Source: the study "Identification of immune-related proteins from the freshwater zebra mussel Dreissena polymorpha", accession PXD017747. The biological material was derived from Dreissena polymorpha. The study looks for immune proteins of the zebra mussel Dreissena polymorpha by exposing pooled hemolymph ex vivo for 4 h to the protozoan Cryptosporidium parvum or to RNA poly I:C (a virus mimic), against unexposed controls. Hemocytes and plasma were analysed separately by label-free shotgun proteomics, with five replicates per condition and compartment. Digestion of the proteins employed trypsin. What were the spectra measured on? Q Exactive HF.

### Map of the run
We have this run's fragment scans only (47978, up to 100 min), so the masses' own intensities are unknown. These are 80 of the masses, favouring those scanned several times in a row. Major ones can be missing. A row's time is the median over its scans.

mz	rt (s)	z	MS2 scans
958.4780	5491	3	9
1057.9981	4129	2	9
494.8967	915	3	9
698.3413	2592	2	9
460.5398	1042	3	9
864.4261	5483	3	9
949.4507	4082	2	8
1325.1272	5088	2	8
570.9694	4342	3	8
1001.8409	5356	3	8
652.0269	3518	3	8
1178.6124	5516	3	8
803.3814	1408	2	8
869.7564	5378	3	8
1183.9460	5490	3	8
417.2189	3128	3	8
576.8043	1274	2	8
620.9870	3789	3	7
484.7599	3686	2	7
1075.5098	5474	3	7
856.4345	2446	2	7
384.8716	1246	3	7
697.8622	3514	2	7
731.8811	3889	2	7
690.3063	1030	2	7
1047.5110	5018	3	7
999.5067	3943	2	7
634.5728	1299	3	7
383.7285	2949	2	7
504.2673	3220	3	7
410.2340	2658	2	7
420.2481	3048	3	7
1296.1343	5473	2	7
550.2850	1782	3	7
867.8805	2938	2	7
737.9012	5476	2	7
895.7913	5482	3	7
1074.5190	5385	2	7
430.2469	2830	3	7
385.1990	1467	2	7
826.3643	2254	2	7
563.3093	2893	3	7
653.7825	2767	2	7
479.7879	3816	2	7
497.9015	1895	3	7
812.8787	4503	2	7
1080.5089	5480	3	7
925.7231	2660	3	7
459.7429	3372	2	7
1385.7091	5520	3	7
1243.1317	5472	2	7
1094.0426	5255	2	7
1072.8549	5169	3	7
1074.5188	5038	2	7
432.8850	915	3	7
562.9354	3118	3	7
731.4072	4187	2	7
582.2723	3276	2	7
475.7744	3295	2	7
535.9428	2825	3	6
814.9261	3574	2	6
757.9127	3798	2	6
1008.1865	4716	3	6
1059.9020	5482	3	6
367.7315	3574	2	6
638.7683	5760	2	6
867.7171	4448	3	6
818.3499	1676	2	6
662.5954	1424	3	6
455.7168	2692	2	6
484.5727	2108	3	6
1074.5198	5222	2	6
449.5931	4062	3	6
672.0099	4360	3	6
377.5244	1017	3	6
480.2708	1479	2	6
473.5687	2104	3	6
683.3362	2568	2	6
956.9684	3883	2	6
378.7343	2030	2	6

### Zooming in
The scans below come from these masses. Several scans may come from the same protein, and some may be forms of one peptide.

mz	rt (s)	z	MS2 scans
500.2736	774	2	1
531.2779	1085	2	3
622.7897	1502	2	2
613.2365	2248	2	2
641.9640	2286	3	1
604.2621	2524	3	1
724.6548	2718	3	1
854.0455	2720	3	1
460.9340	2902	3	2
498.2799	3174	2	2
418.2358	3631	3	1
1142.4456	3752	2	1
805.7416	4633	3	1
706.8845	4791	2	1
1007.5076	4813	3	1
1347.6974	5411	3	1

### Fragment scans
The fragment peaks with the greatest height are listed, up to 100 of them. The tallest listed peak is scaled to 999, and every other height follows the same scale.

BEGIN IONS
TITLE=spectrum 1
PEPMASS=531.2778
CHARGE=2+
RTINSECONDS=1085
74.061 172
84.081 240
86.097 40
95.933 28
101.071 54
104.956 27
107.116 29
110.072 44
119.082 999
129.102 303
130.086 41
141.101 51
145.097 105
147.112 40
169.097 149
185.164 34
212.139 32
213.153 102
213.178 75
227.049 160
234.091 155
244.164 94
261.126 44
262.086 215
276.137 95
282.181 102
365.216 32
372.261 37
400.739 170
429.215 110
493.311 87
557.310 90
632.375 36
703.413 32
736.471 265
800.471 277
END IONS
Top candidate: TC(cam)PALM(ox)KPK
Assignment confidence: 99%
From: Sushi, von Willebrand factor type A, EGF and pentraxin domain-containing protein 1 (DPMN_082738, A0A9D3Y9T2)
Peak labels: 147.112: y(1); 244.164: y(2); 372.261: y(3); 632.375: y(5); 703.413: y(6); 800.471: y(7); 400.739: y(7) 2+; 262.086: b(2); 129.102: y(1)-H2O; 130.086: y(1)-NH3; 736.471: y(7)-CH4SO; 74.061: a(1); 234.091: a(2); 282.181: int PAL; 429.215: int PALM(ox); 557.310: int PALM(ox)K; 84.081: immonium K-NH3; 86.097: immonium L/I

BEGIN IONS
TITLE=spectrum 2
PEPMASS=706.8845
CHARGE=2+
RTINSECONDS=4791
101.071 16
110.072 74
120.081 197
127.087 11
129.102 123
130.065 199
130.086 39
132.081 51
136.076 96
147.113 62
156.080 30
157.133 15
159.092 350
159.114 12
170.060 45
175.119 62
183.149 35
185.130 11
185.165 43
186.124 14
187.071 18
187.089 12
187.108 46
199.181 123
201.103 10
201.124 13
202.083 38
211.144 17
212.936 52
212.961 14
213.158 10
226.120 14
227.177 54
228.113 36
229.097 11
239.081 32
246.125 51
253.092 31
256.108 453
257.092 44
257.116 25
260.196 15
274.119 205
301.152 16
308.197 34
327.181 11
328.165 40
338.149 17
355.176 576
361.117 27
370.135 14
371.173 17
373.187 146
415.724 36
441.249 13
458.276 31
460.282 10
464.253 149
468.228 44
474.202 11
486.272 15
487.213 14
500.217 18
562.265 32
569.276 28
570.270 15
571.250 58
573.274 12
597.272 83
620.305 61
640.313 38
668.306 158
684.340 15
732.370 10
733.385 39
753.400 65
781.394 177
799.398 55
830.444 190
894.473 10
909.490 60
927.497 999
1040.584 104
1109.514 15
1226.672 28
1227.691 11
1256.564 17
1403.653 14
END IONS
Top candidate: WSVLPPLC(cam)EAIK
Assignment confidence: 99%
From: a variant or close relative of Sushi, von Willebrand factor type A, EGF and pentraxin domain-containing protein 1 (DPMN_082738, A0A9D3Y9T2)
Peak labels: 147.113: y(1); 260.196: y(2); 460.282: y(4); 620.305: y(5); 733.385: y(6); 830.444: y(7); 415.724: y(7) 2+; 927.497: y(8); 464.253: y(8) 2+; 1040.584: y(9); 1226.672: y(11); 274.119: b(2); 373.187: b(3); 486.272: b(4); 129.102: y(1)-H2O; 130.086: y(1)-NH3; 909.490: y(8)-H2O; 256.108: b(2)-H2O; 355.176: b(3)-H2O; 246.125: a(2); 458.276: a(4); 157.133: int AI-CO; 159.114: int SV-CO; 183.149: int LP-CO; 185.130: int AI; 185.165: int VL-CO; 187.108: int SV; 211.144: int LP; 213.158: int VL; 308.197: int LPP; 361.117: int C(cam)EA; 371.173: int PLC(cam); 468.228: int PPLC(cam); 474.202: int LC(cam)EA; 500.217: int PLC(cam)E; 571.250: int PLC(cam)EA; 597.272: int PPLC(cam)E; 668.306: int PPLC(cam)EA; 684.340: int PLC(cam)EAI; 159.092: immonium W

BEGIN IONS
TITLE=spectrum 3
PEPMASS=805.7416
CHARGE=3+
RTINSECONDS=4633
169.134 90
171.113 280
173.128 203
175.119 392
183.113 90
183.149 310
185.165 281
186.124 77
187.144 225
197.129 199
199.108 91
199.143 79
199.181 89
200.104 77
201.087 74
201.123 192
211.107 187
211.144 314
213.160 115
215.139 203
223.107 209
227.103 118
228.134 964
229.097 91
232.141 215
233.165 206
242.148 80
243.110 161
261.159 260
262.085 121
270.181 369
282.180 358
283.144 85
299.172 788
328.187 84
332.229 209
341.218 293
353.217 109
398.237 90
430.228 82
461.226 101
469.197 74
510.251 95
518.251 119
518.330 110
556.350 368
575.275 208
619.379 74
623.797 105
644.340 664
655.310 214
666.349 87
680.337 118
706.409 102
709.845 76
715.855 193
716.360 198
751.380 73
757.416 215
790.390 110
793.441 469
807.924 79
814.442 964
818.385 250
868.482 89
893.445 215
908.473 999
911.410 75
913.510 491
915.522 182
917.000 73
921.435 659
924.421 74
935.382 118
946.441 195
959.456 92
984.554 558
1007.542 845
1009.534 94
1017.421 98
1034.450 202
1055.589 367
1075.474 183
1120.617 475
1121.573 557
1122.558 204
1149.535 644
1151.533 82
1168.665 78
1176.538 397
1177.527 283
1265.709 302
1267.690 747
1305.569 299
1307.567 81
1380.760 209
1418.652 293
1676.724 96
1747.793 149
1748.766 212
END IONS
Top candidate: STM(ox)NQEIDVIFLVDSSTSVGKK via the M+1 peak
Assignment confidence: 98%
From: Sushi, von Willebrand factor type A, EGF and pentraxin domain-containing protein 1 (DPMN_082738, A0A9D3Y9T2)
Peak labels: 332.229: y(3); 518.330: y(5); 619.379: y(6); 706.409: y(7); 793.441: y(8); 908.473: y(9); 1007.542: y(10); 1120.617: y(11); 1267.690: y(12); 1380.760: y(13); 935.382: b(8); 1034.450: b(9); 1017.421: b(9)-NH3

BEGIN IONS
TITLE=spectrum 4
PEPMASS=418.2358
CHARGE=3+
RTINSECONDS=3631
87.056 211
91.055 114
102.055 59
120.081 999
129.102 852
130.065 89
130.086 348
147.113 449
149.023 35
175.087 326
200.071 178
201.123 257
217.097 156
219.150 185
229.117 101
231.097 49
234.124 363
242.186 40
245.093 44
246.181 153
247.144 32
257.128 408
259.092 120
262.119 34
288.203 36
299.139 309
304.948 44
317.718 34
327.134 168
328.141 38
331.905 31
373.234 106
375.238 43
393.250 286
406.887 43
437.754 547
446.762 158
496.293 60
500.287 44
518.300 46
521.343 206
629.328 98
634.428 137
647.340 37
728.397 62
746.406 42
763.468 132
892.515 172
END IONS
Top candidate: NFVEEIKFVK
Assignment confidence: 99%
From: Sushi, von Willebrand factor type A, EGF and pentraxin domain-containing protein 1 (DPMN_082738, A0A9D3Y9T2)
Peak labels: 147.113: y(1); 246.181: y(2); 393.250: y(3); 521.343: y(4); 634.428: y(5); 317.718: y(5) 2+; 763.468: y(6); 892.515: y(7); 446.762: y(7) 2+; 496.293: y(8) 2+; 262.119: b(2); 129.102: y(1)-H2O; 130.086: y(1)-NH3; 375.238: y(3)-H2O; 373.234: y(6)-H2O 2+; 437.754: y(7)-H2O 2+; 245.093: b(2)-NH3; 87.056: a(1); 234.124: a(2); 201.123: int VE-CO; 219.150: int FV-CO; 229.117: int VE; 231.097: int EE-CO; 242.186: int IK; 247.144: int FV; 259.092: int EE; 518.300: int EIKF; 102.055: immonium E; 120.081: immonium F

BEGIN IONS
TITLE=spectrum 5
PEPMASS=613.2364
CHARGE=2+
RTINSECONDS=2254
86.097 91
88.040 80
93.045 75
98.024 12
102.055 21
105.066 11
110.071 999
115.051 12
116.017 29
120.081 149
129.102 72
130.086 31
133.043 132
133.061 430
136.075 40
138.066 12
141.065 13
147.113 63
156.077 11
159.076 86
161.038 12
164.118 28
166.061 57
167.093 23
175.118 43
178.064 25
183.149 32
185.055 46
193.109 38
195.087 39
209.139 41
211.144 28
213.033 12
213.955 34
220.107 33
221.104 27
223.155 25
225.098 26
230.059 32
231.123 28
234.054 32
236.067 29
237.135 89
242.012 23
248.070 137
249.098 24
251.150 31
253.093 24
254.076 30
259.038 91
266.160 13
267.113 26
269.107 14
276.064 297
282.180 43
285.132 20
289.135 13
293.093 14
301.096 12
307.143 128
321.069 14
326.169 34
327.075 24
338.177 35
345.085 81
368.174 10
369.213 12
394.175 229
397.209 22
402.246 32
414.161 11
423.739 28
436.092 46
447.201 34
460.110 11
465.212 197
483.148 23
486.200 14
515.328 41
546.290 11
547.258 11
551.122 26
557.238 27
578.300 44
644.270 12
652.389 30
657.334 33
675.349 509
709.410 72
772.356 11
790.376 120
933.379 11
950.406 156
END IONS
Top candidate: DC(cam)C(cam)DPLASC(cam)K
Assignment confidence: 99%
From: Sushi, von Willebrand factor type A, EGF and pentraxin domain-containing protein 1 (DPMN_082738, A0A9D3Y9T2)
Peak labels: 147.113: y(1); 307.143: y(2); 394.175: y(3); 465.212: y(4); 578.300: y(5); 675.349: y(6); 338.177: y(6) 2+; 790.376: y(7); 950.406: y(8); 276.064: b(2); 436.092: b(3); 551.122: b(4); 129.102: y(1)-H2O; 130.086: y(1)-NH3; 289.135: y(2)-H2O; 447.201: y(4)-H2O; 657.334: y(6)-H2O; 933.379: y(8)-NH3; 88.040: a(1); 248.070: a(2); 282.180: int PLA; 326.169: int DPL; 369.213: int PLAS; 397.209: int DPLA; 486.200: int C(cam)DPL; 86.097: immonium L/I; 133.043: immonium C(cam)

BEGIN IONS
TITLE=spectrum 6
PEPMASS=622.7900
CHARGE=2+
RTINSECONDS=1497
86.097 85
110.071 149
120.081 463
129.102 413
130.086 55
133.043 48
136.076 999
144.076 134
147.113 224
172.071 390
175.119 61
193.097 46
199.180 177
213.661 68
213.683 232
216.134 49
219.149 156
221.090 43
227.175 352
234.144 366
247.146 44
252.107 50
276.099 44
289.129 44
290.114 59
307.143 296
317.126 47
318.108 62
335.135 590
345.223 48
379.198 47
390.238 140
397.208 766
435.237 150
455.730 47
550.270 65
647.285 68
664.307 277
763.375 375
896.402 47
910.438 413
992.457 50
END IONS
Top candidate: NGYFVNDKC(cam)K
Assignment confidence: 99%
From: Sushi, von Willebrand factor type A, EGF and pentraxin domain-containing protein 1 (DPMN_082738, A0A9D3Y9T2)
Peak labels: 147.113: y(1); 307.143: y(2); 435.237: y(3); 550.270: y(4); 664.307: y(5); 763.375: y(6); 910.438: y(7); 455.730: y(7) 2+; 172.071: b(2); 335.135: b(3); 129.102: y(1)-H2O; 130.086: y(1)-NH3; 290.114: y(2)-NH3; 647.285: y(5)-NH3; 317.126: b(3)-H2O; 318.108: b(3)-NH3; 144.076: a(2); 193.097: int GY-CO; 219.149: int FV-CO; 221.090: int GY; 247.146: int FV; 120.081: immonium F; 133.043: immonium C(cam); 136.076: immonium Y

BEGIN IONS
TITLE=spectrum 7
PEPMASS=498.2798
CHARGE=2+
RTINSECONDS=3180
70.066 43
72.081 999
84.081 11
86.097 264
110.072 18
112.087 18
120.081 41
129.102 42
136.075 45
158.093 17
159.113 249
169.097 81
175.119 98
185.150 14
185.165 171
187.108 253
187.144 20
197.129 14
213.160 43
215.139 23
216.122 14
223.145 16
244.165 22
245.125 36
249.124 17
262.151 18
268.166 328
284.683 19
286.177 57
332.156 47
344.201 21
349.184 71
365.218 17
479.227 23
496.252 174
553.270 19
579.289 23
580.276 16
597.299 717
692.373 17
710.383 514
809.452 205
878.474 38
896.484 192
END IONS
Top candidate: VSVITFSSR
Assignment confidence: 99%
From: Sushi, von Willebrand factor type A, EGF and pentraxin domain-containing protein 1 (DPMN_082738, A0A9D3Y9T2)
Peak labels: 175.119: y(1); 262.151: y(2); 349.184: y(3); 496.252: y(4); 597.299: y(5); 710.383: y(6); 809.452: y(7); 896.484: y(8); 187.108: b(2); 286.177: b(3); 158.093: y(1)-NH3; 245.125: y(2)-NH3; 332.156: y(3)-NH3; 479.227: y(4)-NH3; 579.289: y(5)-H2O; 580.276: y(5)-NH3; 692.373: y(6)-H2O; 878.474: y(8)-H2O; 169.097: b(2)-H2O; 268.166: b(3)-H2O; 159.113: a(2); 185.165: int VI-CO; 187.144: int IT-CO; 197.129: int IT-H2O; 213.160: int VI; 215.139: int IT; 249.124: int TF; 72.081: immonium V; 86.097: immonium L/I; 112.087: immonium R-NH3; 120.081: immonium F

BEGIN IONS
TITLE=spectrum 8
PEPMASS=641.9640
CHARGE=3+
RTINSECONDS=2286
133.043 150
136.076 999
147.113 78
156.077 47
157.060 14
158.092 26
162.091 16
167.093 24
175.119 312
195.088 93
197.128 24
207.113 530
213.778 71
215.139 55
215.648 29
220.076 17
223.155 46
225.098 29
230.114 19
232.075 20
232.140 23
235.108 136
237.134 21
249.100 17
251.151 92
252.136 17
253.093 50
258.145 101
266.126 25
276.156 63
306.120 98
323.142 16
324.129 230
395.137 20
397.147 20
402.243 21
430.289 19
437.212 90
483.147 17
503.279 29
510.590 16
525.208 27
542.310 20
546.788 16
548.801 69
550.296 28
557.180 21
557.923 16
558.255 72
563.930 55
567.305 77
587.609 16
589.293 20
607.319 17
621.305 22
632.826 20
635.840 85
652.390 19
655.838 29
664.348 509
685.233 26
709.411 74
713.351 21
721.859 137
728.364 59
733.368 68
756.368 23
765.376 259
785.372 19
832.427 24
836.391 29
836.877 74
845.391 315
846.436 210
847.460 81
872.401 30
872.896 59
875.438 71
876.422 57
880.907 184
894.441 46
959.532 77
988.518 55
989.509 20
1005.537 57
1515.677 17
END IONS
Top candidate: YAC(cam)SDGHQLFGEEVRR
Assignment confidence: 99%
From: a variant or close relative of Sushi, von Willebrand factor type A, EGF and pentraxin domain-containing protein 1 (DPMN_082738, A0A9D3Y9T2)
Peak labels: 175.119: y(1); 430.289: y(3); 215.648: y(3) 2+; 1005.537: y(8); 503.279: y(8) 2+; 567.305: y(9) 2+; 635.840: y(10) 2+; 664.348: y(11) 2+; 721.859: y(12) 2+; 765.376: y(13) 2+; 510.590: y(13) 3+; 845.391: y(14) 2+; 563.930: y(14) 3+; 880.907: y(15) 2+; 587.609: y(15) 3+; 235.108: b(2); 395.137: b(3); 158.092: y(1)-NH3; 542.310: y(4)-NH3; 728.364: y(6)-NH3; 875.438: y(7)-NH3; 988.518: y(8)-NH3; 655.838: y(11)-NH3 2+; 713.351: y(12)-NH3 2+; 756.368: y(13)-H2O 2+; 836.391: y(14)-H2O 2+; 836.877: y(14)-NH3 2+; 872.401: y(15)-NH3 2+; 207.113: a(2); 167.093: int GH-CO; 195.088: int GH; 232.075: int AC(cam); 266.126: int HQ; 397.147: int SDGH; 133.043: immonium C(cam); 136.076: immonium Y; 872.896: y(15)-NH3 2+ 13C

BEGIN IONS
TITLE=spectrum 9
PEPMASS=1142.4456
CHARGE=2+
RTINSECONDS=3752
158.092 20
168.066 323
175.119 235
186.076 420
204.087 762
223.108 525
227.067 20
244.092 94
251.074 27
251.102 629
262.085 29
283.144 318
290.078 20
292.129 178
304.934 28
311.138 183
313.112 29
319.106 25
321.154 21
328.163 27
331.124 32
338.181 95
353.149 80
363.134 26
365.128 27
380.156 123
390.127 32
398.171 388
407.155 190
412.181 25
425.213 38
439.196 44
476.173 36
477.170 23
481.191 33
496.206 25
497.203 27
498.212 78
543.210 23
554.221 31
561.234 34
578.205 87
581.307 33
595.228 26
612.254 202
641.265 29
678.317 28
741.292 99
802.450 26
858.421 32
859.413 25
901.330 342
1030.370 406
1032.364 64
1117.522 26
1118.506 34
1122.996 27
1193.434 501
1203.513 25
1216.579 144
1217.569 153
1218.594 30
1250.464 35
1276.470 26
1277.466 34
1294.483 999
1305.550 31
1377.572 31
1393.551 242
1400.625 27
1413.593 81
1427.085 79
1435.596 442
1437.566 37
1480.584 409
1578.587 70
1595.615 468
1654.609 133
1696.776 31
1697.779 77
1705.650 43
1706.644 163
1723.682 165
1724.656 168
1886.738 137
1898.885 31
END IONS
Top candidate: SYFYQDSVTYEC(cam)ENC(cam)YR
Assignment confidence: 90%
From: a variant or close relative of Sushi, von Willebrand factor type A, EGF and pentraxin domain-containing protein 1 (DPMN_082738, A0A9D3Y9T2)
Peak labels: 175.119: y(1); 338.181: y(2); 498.212: y(3); 612.254: y(4); 741.292: y(5); 901.330: y(6); 1030.370: y(7); 1193.434: y(8); 1294.483: y(9); 1393.551: y(10); 1480.584: y(11); 1595.615: y(12); 1723.682: y(13); 1886.738: y(14); 251.102: b(2); 398.171: b(3); 561.234: b(4); 158.092: y(1)-NH3; 321.154: y(2)-NH3; 481.191: y(3)-NH3; 595.228: y(4)-NH3; 1276.470: y(9)-H2O; 1277.466: y(9)-NH3; 1578.587: y(12)-NH3; 1705.650: y(13)-H2O; 1706.644: y(13)-NH3; 223.108: a(2); 244.092: int QD; 262.085: int EC(cam)-CO; 283.144: int YF-CO; 290.078: int EC(cam); 292.129: int YQ; 311.138: int YF; 313.112: int QDS-H2O; 331.124: int QDS; 407.155: int YQD; 439.196: int FYQ; 554.221: int FYQD

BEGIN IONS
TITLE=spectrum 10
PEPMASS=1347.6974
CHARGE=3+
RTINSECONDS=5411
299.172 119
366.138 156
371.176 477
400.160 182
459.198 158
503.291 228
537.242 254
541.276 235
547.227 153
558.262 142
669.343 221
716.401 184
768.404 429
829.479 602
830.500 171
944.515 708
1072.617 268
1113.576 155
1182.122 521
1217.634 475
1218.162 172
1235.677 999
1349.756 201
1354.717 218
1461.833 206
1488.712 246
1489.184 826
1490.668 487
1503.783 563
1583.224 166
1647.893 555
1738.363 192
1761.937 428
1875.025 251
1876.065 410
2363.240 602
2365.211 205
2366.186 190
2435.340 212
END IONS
Top candidate: WSGSFPIC(cam)VAQVC(cam)IAPEYVLNGELLYKDLNVGSAIR via the M+2 peak
Assignment confidence: 55%
Lower-ranked matches: WSGSFPIC(cam)VAQ(deam)VC(cam)IAPEYVLNGELLYKDLNVGSAIR via the M+1 peak, 35%
From: a variant or close relative of Sushi, von Willebrand factor type A, EGF and pentraxin domain-containing protein 1 (DPMN_082738, A0A9D3Y9T2)
Peak labels for the leading candidate: 503.291: y(5); 716.401: y(7); 829.479: y(8); 944.515: y(9); 1072.617: y(10); 1235.677: y(11); 1461.833: y(13); 1647.893: y(15); 1761.937: y(16); 1875.025: y(17); 2363.240: y(21); 1182.122: y(21) 2+; 1217.634: y(22) 2+; 400.160: b(4)-H2O; 547.227: b(5)-H2O; 299.172: int VAQ; 459.198: int C(cam)VAQ; 541.276: int PIC(cam)VA

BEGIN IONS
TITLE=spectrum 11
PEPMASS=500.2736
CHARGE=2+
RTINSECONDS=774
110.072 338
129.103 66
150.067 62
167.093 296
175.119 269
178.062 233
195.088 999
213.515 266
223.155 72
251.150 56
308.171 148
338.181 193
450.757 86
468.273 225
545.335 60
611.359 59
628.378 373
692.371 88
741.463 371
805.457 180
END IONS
Top candidate: GHIM(ox)ELKR
Assignment confidence: 99%
From: Sushi, von Willebrand factor type A, EGF and pentraxin domain-containing protein 1 (DPMN_082738, A0A9D3Y9T2)
Peak labels: 175.119: y(1); 545.335: y(4); 692.371: y(5); 805.457: y(6); 195.088: b(2); 308.171: b(3); 628.378: y(5)-CH4SO; 338.181: y(5)-NH3 2+; 741.463: y(6)-CH4SO; 167.093: a(2); 468.273: p-CH4SO 2+; 223.155: int HI-CO; 251.150: int HI; 110.072: immonium H

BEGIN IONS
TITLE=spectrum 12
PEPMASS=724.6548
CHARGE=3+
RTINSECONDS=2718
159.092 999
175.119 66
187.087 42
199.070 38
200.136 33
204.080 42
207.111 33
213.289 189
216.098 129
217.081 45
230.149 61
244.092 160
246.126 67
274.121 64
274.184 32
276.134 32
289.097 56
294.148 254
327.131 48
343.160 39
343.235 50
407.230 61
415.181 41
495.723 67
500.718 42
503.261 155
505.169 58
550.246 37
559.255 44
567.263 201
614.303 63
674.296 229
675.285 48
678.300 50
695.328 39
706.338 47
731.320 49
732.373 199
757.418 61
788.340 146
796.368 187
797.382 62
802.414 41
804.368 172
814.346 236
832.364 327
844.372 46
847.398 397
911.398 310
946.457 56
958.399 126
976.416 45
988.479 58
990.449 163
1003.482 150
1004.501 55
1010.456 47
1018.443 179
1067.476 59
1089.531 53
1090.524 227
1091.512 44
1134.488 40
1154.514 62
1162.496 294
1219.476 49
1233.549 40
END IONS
Top candidate: IC(cam)REDGTWSGVDTQC(cam)IM(ox)K
Assignment confidence: 99%
From: Sushi, von Willebrand factor type A, EGF and pentraxin domain-containing protein 1 (DPMN_082738, A0A9D3Y9T2)
Peak labels: 294.148: y(2); 407.230: y(3); 567.263: y(4); 695.328: y(5); 796.368: y(6); 911.398: y(7); 1010.456: y(8); 1067.476: y(9); 1154.514: y(10); 274.121: b(2); 559.255: b(4); 674.296: b(5); 731.320: b(6); 832.364: b(7); 1018.443: b(8); 1162.496: b(10); 230.149: y(2)-CH4SO; 343.235: y(3)-CH4SO; 503.261: y(4)-CH4SO; 550.246: y(4)-NH3; 678.300: y(5)-NH3; 732.373: y(6)-CH4SO; 847.398: y(7)-CH4SO; 1003.482: y(9)-CH4SO; 1090.524: y(10)-CH4SO; 814.346: b(7)-H2O; 500.718: b(8)-H2O 2+; 246.126: a(2); 804.368: a(7); 990.449: a(8); 199.070: int DT-H2O; 217.081: int DT; 289.097: int QC(cam); 505.169: int DTQC(cam); 159.092: immonium W

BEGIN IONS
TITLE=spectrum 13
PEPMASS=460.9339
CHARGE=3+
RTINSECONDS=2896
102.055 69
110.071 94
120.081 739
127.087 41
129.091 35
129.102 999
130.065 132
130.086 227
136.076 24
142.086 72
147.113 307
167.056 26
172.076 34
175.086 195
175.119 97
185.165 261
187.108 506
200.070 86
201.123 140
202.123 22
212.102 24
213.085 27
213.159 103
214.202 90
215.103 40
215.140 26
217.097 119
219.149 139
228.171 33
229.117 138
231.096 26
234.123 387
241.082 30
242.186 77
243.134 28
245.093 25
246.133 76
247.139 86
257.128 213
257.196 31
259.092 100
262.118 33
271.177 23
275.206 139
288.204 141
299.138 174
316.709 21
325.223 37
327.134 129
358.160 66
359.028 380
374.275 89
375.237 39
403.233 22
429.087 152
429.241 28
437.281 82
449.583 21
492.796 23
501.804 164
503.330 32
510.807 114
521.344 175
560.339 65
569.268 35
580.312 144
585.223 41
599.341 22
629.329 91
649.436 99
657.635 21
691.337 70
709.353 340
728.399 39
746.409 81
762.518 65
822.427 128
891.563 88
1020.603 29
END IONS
Compared with scan 4, the neutral mass is about 128.09 Da heavier. Recurring here: that scan's b(2) and y(1). Moved by the same mass: scan 4's y(2) to 374.275 (y(3) here), y(3) to 521.344 (y(4) here), y(4) to 649.436 (y(5) here), y(5) to 762.518 (y(6) here), y(6) to 891.563 (y(7) here).
Top candidate: NFVEEIKFVKK
Assignment confidence: 99%
From: Sushi, von Willebrand factor type A, EGF and pentraxin domain-containing protein 1 (DPMN_082738, A0A9D3Y9T2)
Peak labels: 147.113: y(1); 275.206: y(2); 374.275: y(3); 521.344: y(4); 649.436: y(5); 325.223: y(5) 2+; 762.518: y(6); 891.563: y(7); 1020.603: y(8); 510.807: y(8) 2+; 560.339: y(9) 2+; 262.118: b(2); 129.102: y(1)-H2O; 130.086: y(1)-NH3; 257.196: y(2)-H2O; 503.330: y(4)-H2O; 316.709: y(5)-NH3 2+; 437.281: y(7)-H2O 2+; 501.804: y(8)-H2O 2+; 245.093: b(2)-NH3; 234.123: a(2); 358.160: int VEE; 375.237: int KFV; 102.055: immonium E; 120.081: immonium F

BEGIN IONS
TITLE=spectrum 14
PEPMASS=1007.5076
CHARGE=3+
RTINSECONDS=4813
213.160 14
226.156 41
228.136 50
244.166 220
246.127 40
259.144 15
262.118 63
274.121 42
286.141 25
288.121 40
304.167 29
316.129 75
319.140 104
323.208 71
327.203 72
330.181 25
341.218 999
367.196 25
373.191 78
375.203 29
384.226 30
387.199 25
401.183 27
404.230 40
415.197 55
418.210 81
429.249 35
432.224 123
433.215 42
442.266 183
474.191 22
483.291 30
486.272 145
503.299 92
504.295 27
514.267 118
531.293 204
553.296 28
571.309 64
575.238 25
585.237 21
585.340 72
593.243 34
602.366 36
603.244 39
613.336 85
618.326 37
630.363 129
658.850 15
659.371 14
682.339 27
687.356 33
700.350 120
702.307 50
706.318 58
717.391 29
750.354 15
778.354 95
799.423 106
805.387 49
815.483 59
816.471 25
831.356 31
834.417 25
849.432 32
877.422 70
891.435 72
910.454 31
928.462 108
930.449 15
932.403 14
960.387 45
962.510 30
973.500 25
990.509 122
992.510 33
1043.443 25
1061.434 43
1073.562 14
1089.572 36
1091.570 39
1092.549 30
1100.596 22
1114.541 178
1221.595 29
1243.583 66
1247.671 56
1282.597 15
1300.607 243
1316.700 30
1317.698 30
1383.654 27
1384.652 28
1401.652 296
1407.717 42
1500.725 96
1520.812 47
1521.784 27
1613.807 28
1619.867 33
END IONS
Top candidate: VGFNLVGKPTSFC(cam)LVTGEWEVEETPPK
Assignment confidence: 99%
From: a variant or close relative of Sushi, von Willebrand factor type A, EGF and pentraxin domain-containing protein 1 (DPMN_082738, A0A9D3Y9T2)
Peak labels: 244.166: y(2); 341.218: y(3); 442.266: y(4); 571.309: y(5); 700.350: y(6); 799.423: y(7); 928.462: y(8); 1114.541: y(9); 1243.583: y(10); 1300.607: y(11); 1401.652: y(12); 1500.725: y(13); 1613.807: y(14); 304.167: b(3); 418.210: b(4); 531.293: b(5); 630.363: b(6); 815.483: b(8); 1247.671: b(12); 1407.717: b(13); 1520.812: b(14); 1619.867: b(15); 226.156: y(2)-H2O; 323.208: y(3)-H2O; 553.296: y(5)-H2O; 682.339: y(6)-H2O; 910.454: y(8)-H2O; 1282.597: y(11)-H2O; 1383.654: y(12)-H2O; 401.183: b(4)-NH3; 514.267: b(5)-NH3; 613.336: b(6)-NH3; 503.299: a(5); 602.366: a(6); 213.160: int LV; 228.136: int NL; 246.127: int C(cam)L-CO; 262.118: int FN; 274.121: int C(cam)L; 286.141: int PTS; 288.121: int TGE; 316.129: int EW; 319.140: int GFN; 327.203: int NLV; 373.191: int C(cam)LV; 375.203: int FNL; 384.226: int NLVG; 415.197: int WEV; 432.224: int GFNL; 593.243: int PTSFC(cam); 1384.652: y(12)-H2O 13C

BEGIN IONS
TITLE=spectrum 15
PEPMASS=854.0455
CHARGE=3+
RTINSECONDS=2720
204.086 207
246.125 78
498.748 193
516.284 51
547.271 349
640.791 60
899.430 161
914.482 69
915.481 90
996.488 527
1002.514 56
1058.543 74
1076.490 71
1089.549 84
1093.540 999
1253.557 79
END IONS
Top candidate: C(cam)GTHTGKYEC(cam)LC(cam)PPGYYGNGLR
Assignment confidence: 60%
From: Sushi, von Willebrand factor type A, EGF and pentraxin domain-containing protein 1 (DPMN_082738, A0A9D3Y9T2), if the peptide is right
Peak labels: 516.284: y(5); 899.430: y(8); 996.488: y(9); 498.748: y(9) 2+; 1093.540: y(10); 547.271: y(10) 2+; 1253.557: y(11); 1076.490: y(10)-NH3

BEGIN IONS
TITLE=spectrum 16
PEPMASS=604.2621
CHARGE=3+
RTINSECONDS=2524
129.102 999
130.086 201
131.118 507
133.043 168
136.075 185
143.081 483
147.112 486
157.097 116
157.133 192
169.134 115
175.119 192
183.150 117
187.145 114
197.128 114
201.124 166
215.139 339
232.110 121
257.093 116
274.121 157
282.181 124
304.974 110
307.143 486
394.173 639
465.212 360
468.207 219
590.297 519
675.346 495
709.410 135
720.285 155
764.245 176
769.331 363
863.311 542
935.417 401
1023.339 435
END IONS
Compared with scan 5, the neutral mass is about 585.31 Da heavier. Shared peaks include that scan's y(1), y(2), y(3), y(4) and y(6).
Top candidate: LC(cam)VGRDC(cam)C(cam)DPLASC(cam)K
Assignment confidence: 90%
From: Sushi, von Willebrand factor type A, EGF and pentraxin domain-containing protein 1 (DPMN_082738, A0A9D3Y9T2)
Peak labels: 147.112: y(1); 307.143: y(2); 394.173: y(3); 465.212: y(4); 675.346: y(6); 769.331: y(13) 2+; 274.121: b(2); 129.102: y(1)-H2O; 130.086: y(1)-NH3; 282.181: int PLA; 133.043: immonium C(cam)

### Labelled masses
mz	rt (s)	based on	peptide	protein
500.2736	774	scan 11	GHIM(ox)ELKR	Sushi, von Willebrand factor type A, EGF and pentraxin domain-containing protein 1 (A0A9D3Y9T2)
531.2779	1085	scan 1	TC(cam)PALM(ox)KPK	Sushi, von Willebrand factor type A, EGF and pentraxin domain-containing protein 1 (A0A9D3Y9T2)
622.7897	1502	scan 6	NGYFVNDKC(cam)K	Sushi, von Willebrand factor type A, EGF and pentraxin domain-containing protein 1 (A0A9D3Y9T2)
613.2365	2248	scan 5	DC(cam)C(cam)DPLASC(cam)K	Sushi, von Willebrand factor type A, EGF and pentraxin domain-containing protein 1 (A0A9D3Y9T2)
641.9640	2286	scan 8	YAC(cam)SDGHQLFGEEVRR	a variant or close relative of Sushi, von Willebrand factor type A, EGF and pentraxin domain-containing protein 1 (A0A9D3Y9T2)
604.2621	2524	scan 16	LC(cam)VGRDC(cam)C(cam)DPLASC(cam)K	Sushi, von Willebrand factor type A, EGF and pentraxin domain-containing protein 1 (A0A9D3Y9T2)
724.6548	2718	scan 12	IC(cam)REDGTWSGVDTQC(cam)IM(ox)K	Sushi, von Willebrand factor type A, EGF and pentraxin domain-containing protein 1 (A0A9D3Y9T2)
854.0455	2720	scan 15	C(cam)GTHTGKYEC(cam)LC(cam)PPGYYGNGLR (uncertain)	Sushi, von Willebrand factor type A, EGF and pentraxin domain-containing protein 1 (A0A9D3Y9T2), if the peptide is right
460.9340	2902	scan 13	NFVEEIKFVKK	Sushi, von Willebrand factor type A, EGF and pentraxin domain-containing protein 1 (A0A9D3Y9T2)
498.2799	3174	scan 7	VSVITFSSR	Sushi, von Willebrand factor type A, EGF and pentraxin domain-containing protein 1 (A0A9D3Y9T2)
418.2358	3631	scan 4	NFVEEIKFVK	Sushi, von Willebrand factor type A, EGF and pentraxin domain-containing protein 1 (A0A9D3Y9T2)
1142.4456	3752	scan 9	SYFYQDSVTYEC(cam)ENC(cam)YR	a variant or close relative of Sushi, von Willebrand factor type A, EGF and pentraxin domain-containing protein 1 (A0A9D3Y9T2)
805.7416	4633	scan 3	STM(ox)NQEIDVIFLVDSSTSVGKK via the M+1 peak	Sushi, von Willebrand factor type A, EGF and pentraxin domain-containing protein 1 (A0A9D3Y9T2)
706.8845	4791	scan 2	WSVLPPLC(cam)EAIK	a variant or close relative of Sushi, von Willebrand factor type A, EGF and pentraxin domain-containing protein 1 (A0A9D3Y9T2)
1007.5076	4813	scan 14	VGFNLVGKPTSFC(cam)LVTGEWEVEETPPK	a variant or close relative of Sushi, von Willebrand factor type A, EGF and pentraxin domain-containing protein 1 (A0A9D3Y9T2)
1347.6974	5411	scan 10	WSGSFPIC(cam)VAQVC(cam)IAPEYVLNGELLYKDLNVGSAIR via the M+2 peak (uncertain)	a variant or close relative of Sushi, von Willebrand factor type A, EGF and pentraxin domain-containing protein 1 (A0A9D3Y9T2)

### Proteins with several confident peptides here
- Scans 1, 2, 3, 4, 5, 6, 7, 8, 9, 10, 11, 12, 13, 14 and 16: 15 peptides of Sushi, von Willebrand factor type A, EGF and pentraxin domain-containing protein 1 (DPMN_082738, A0A9D3Y9T2) or of its close relatives. Scan 15 may belong here too.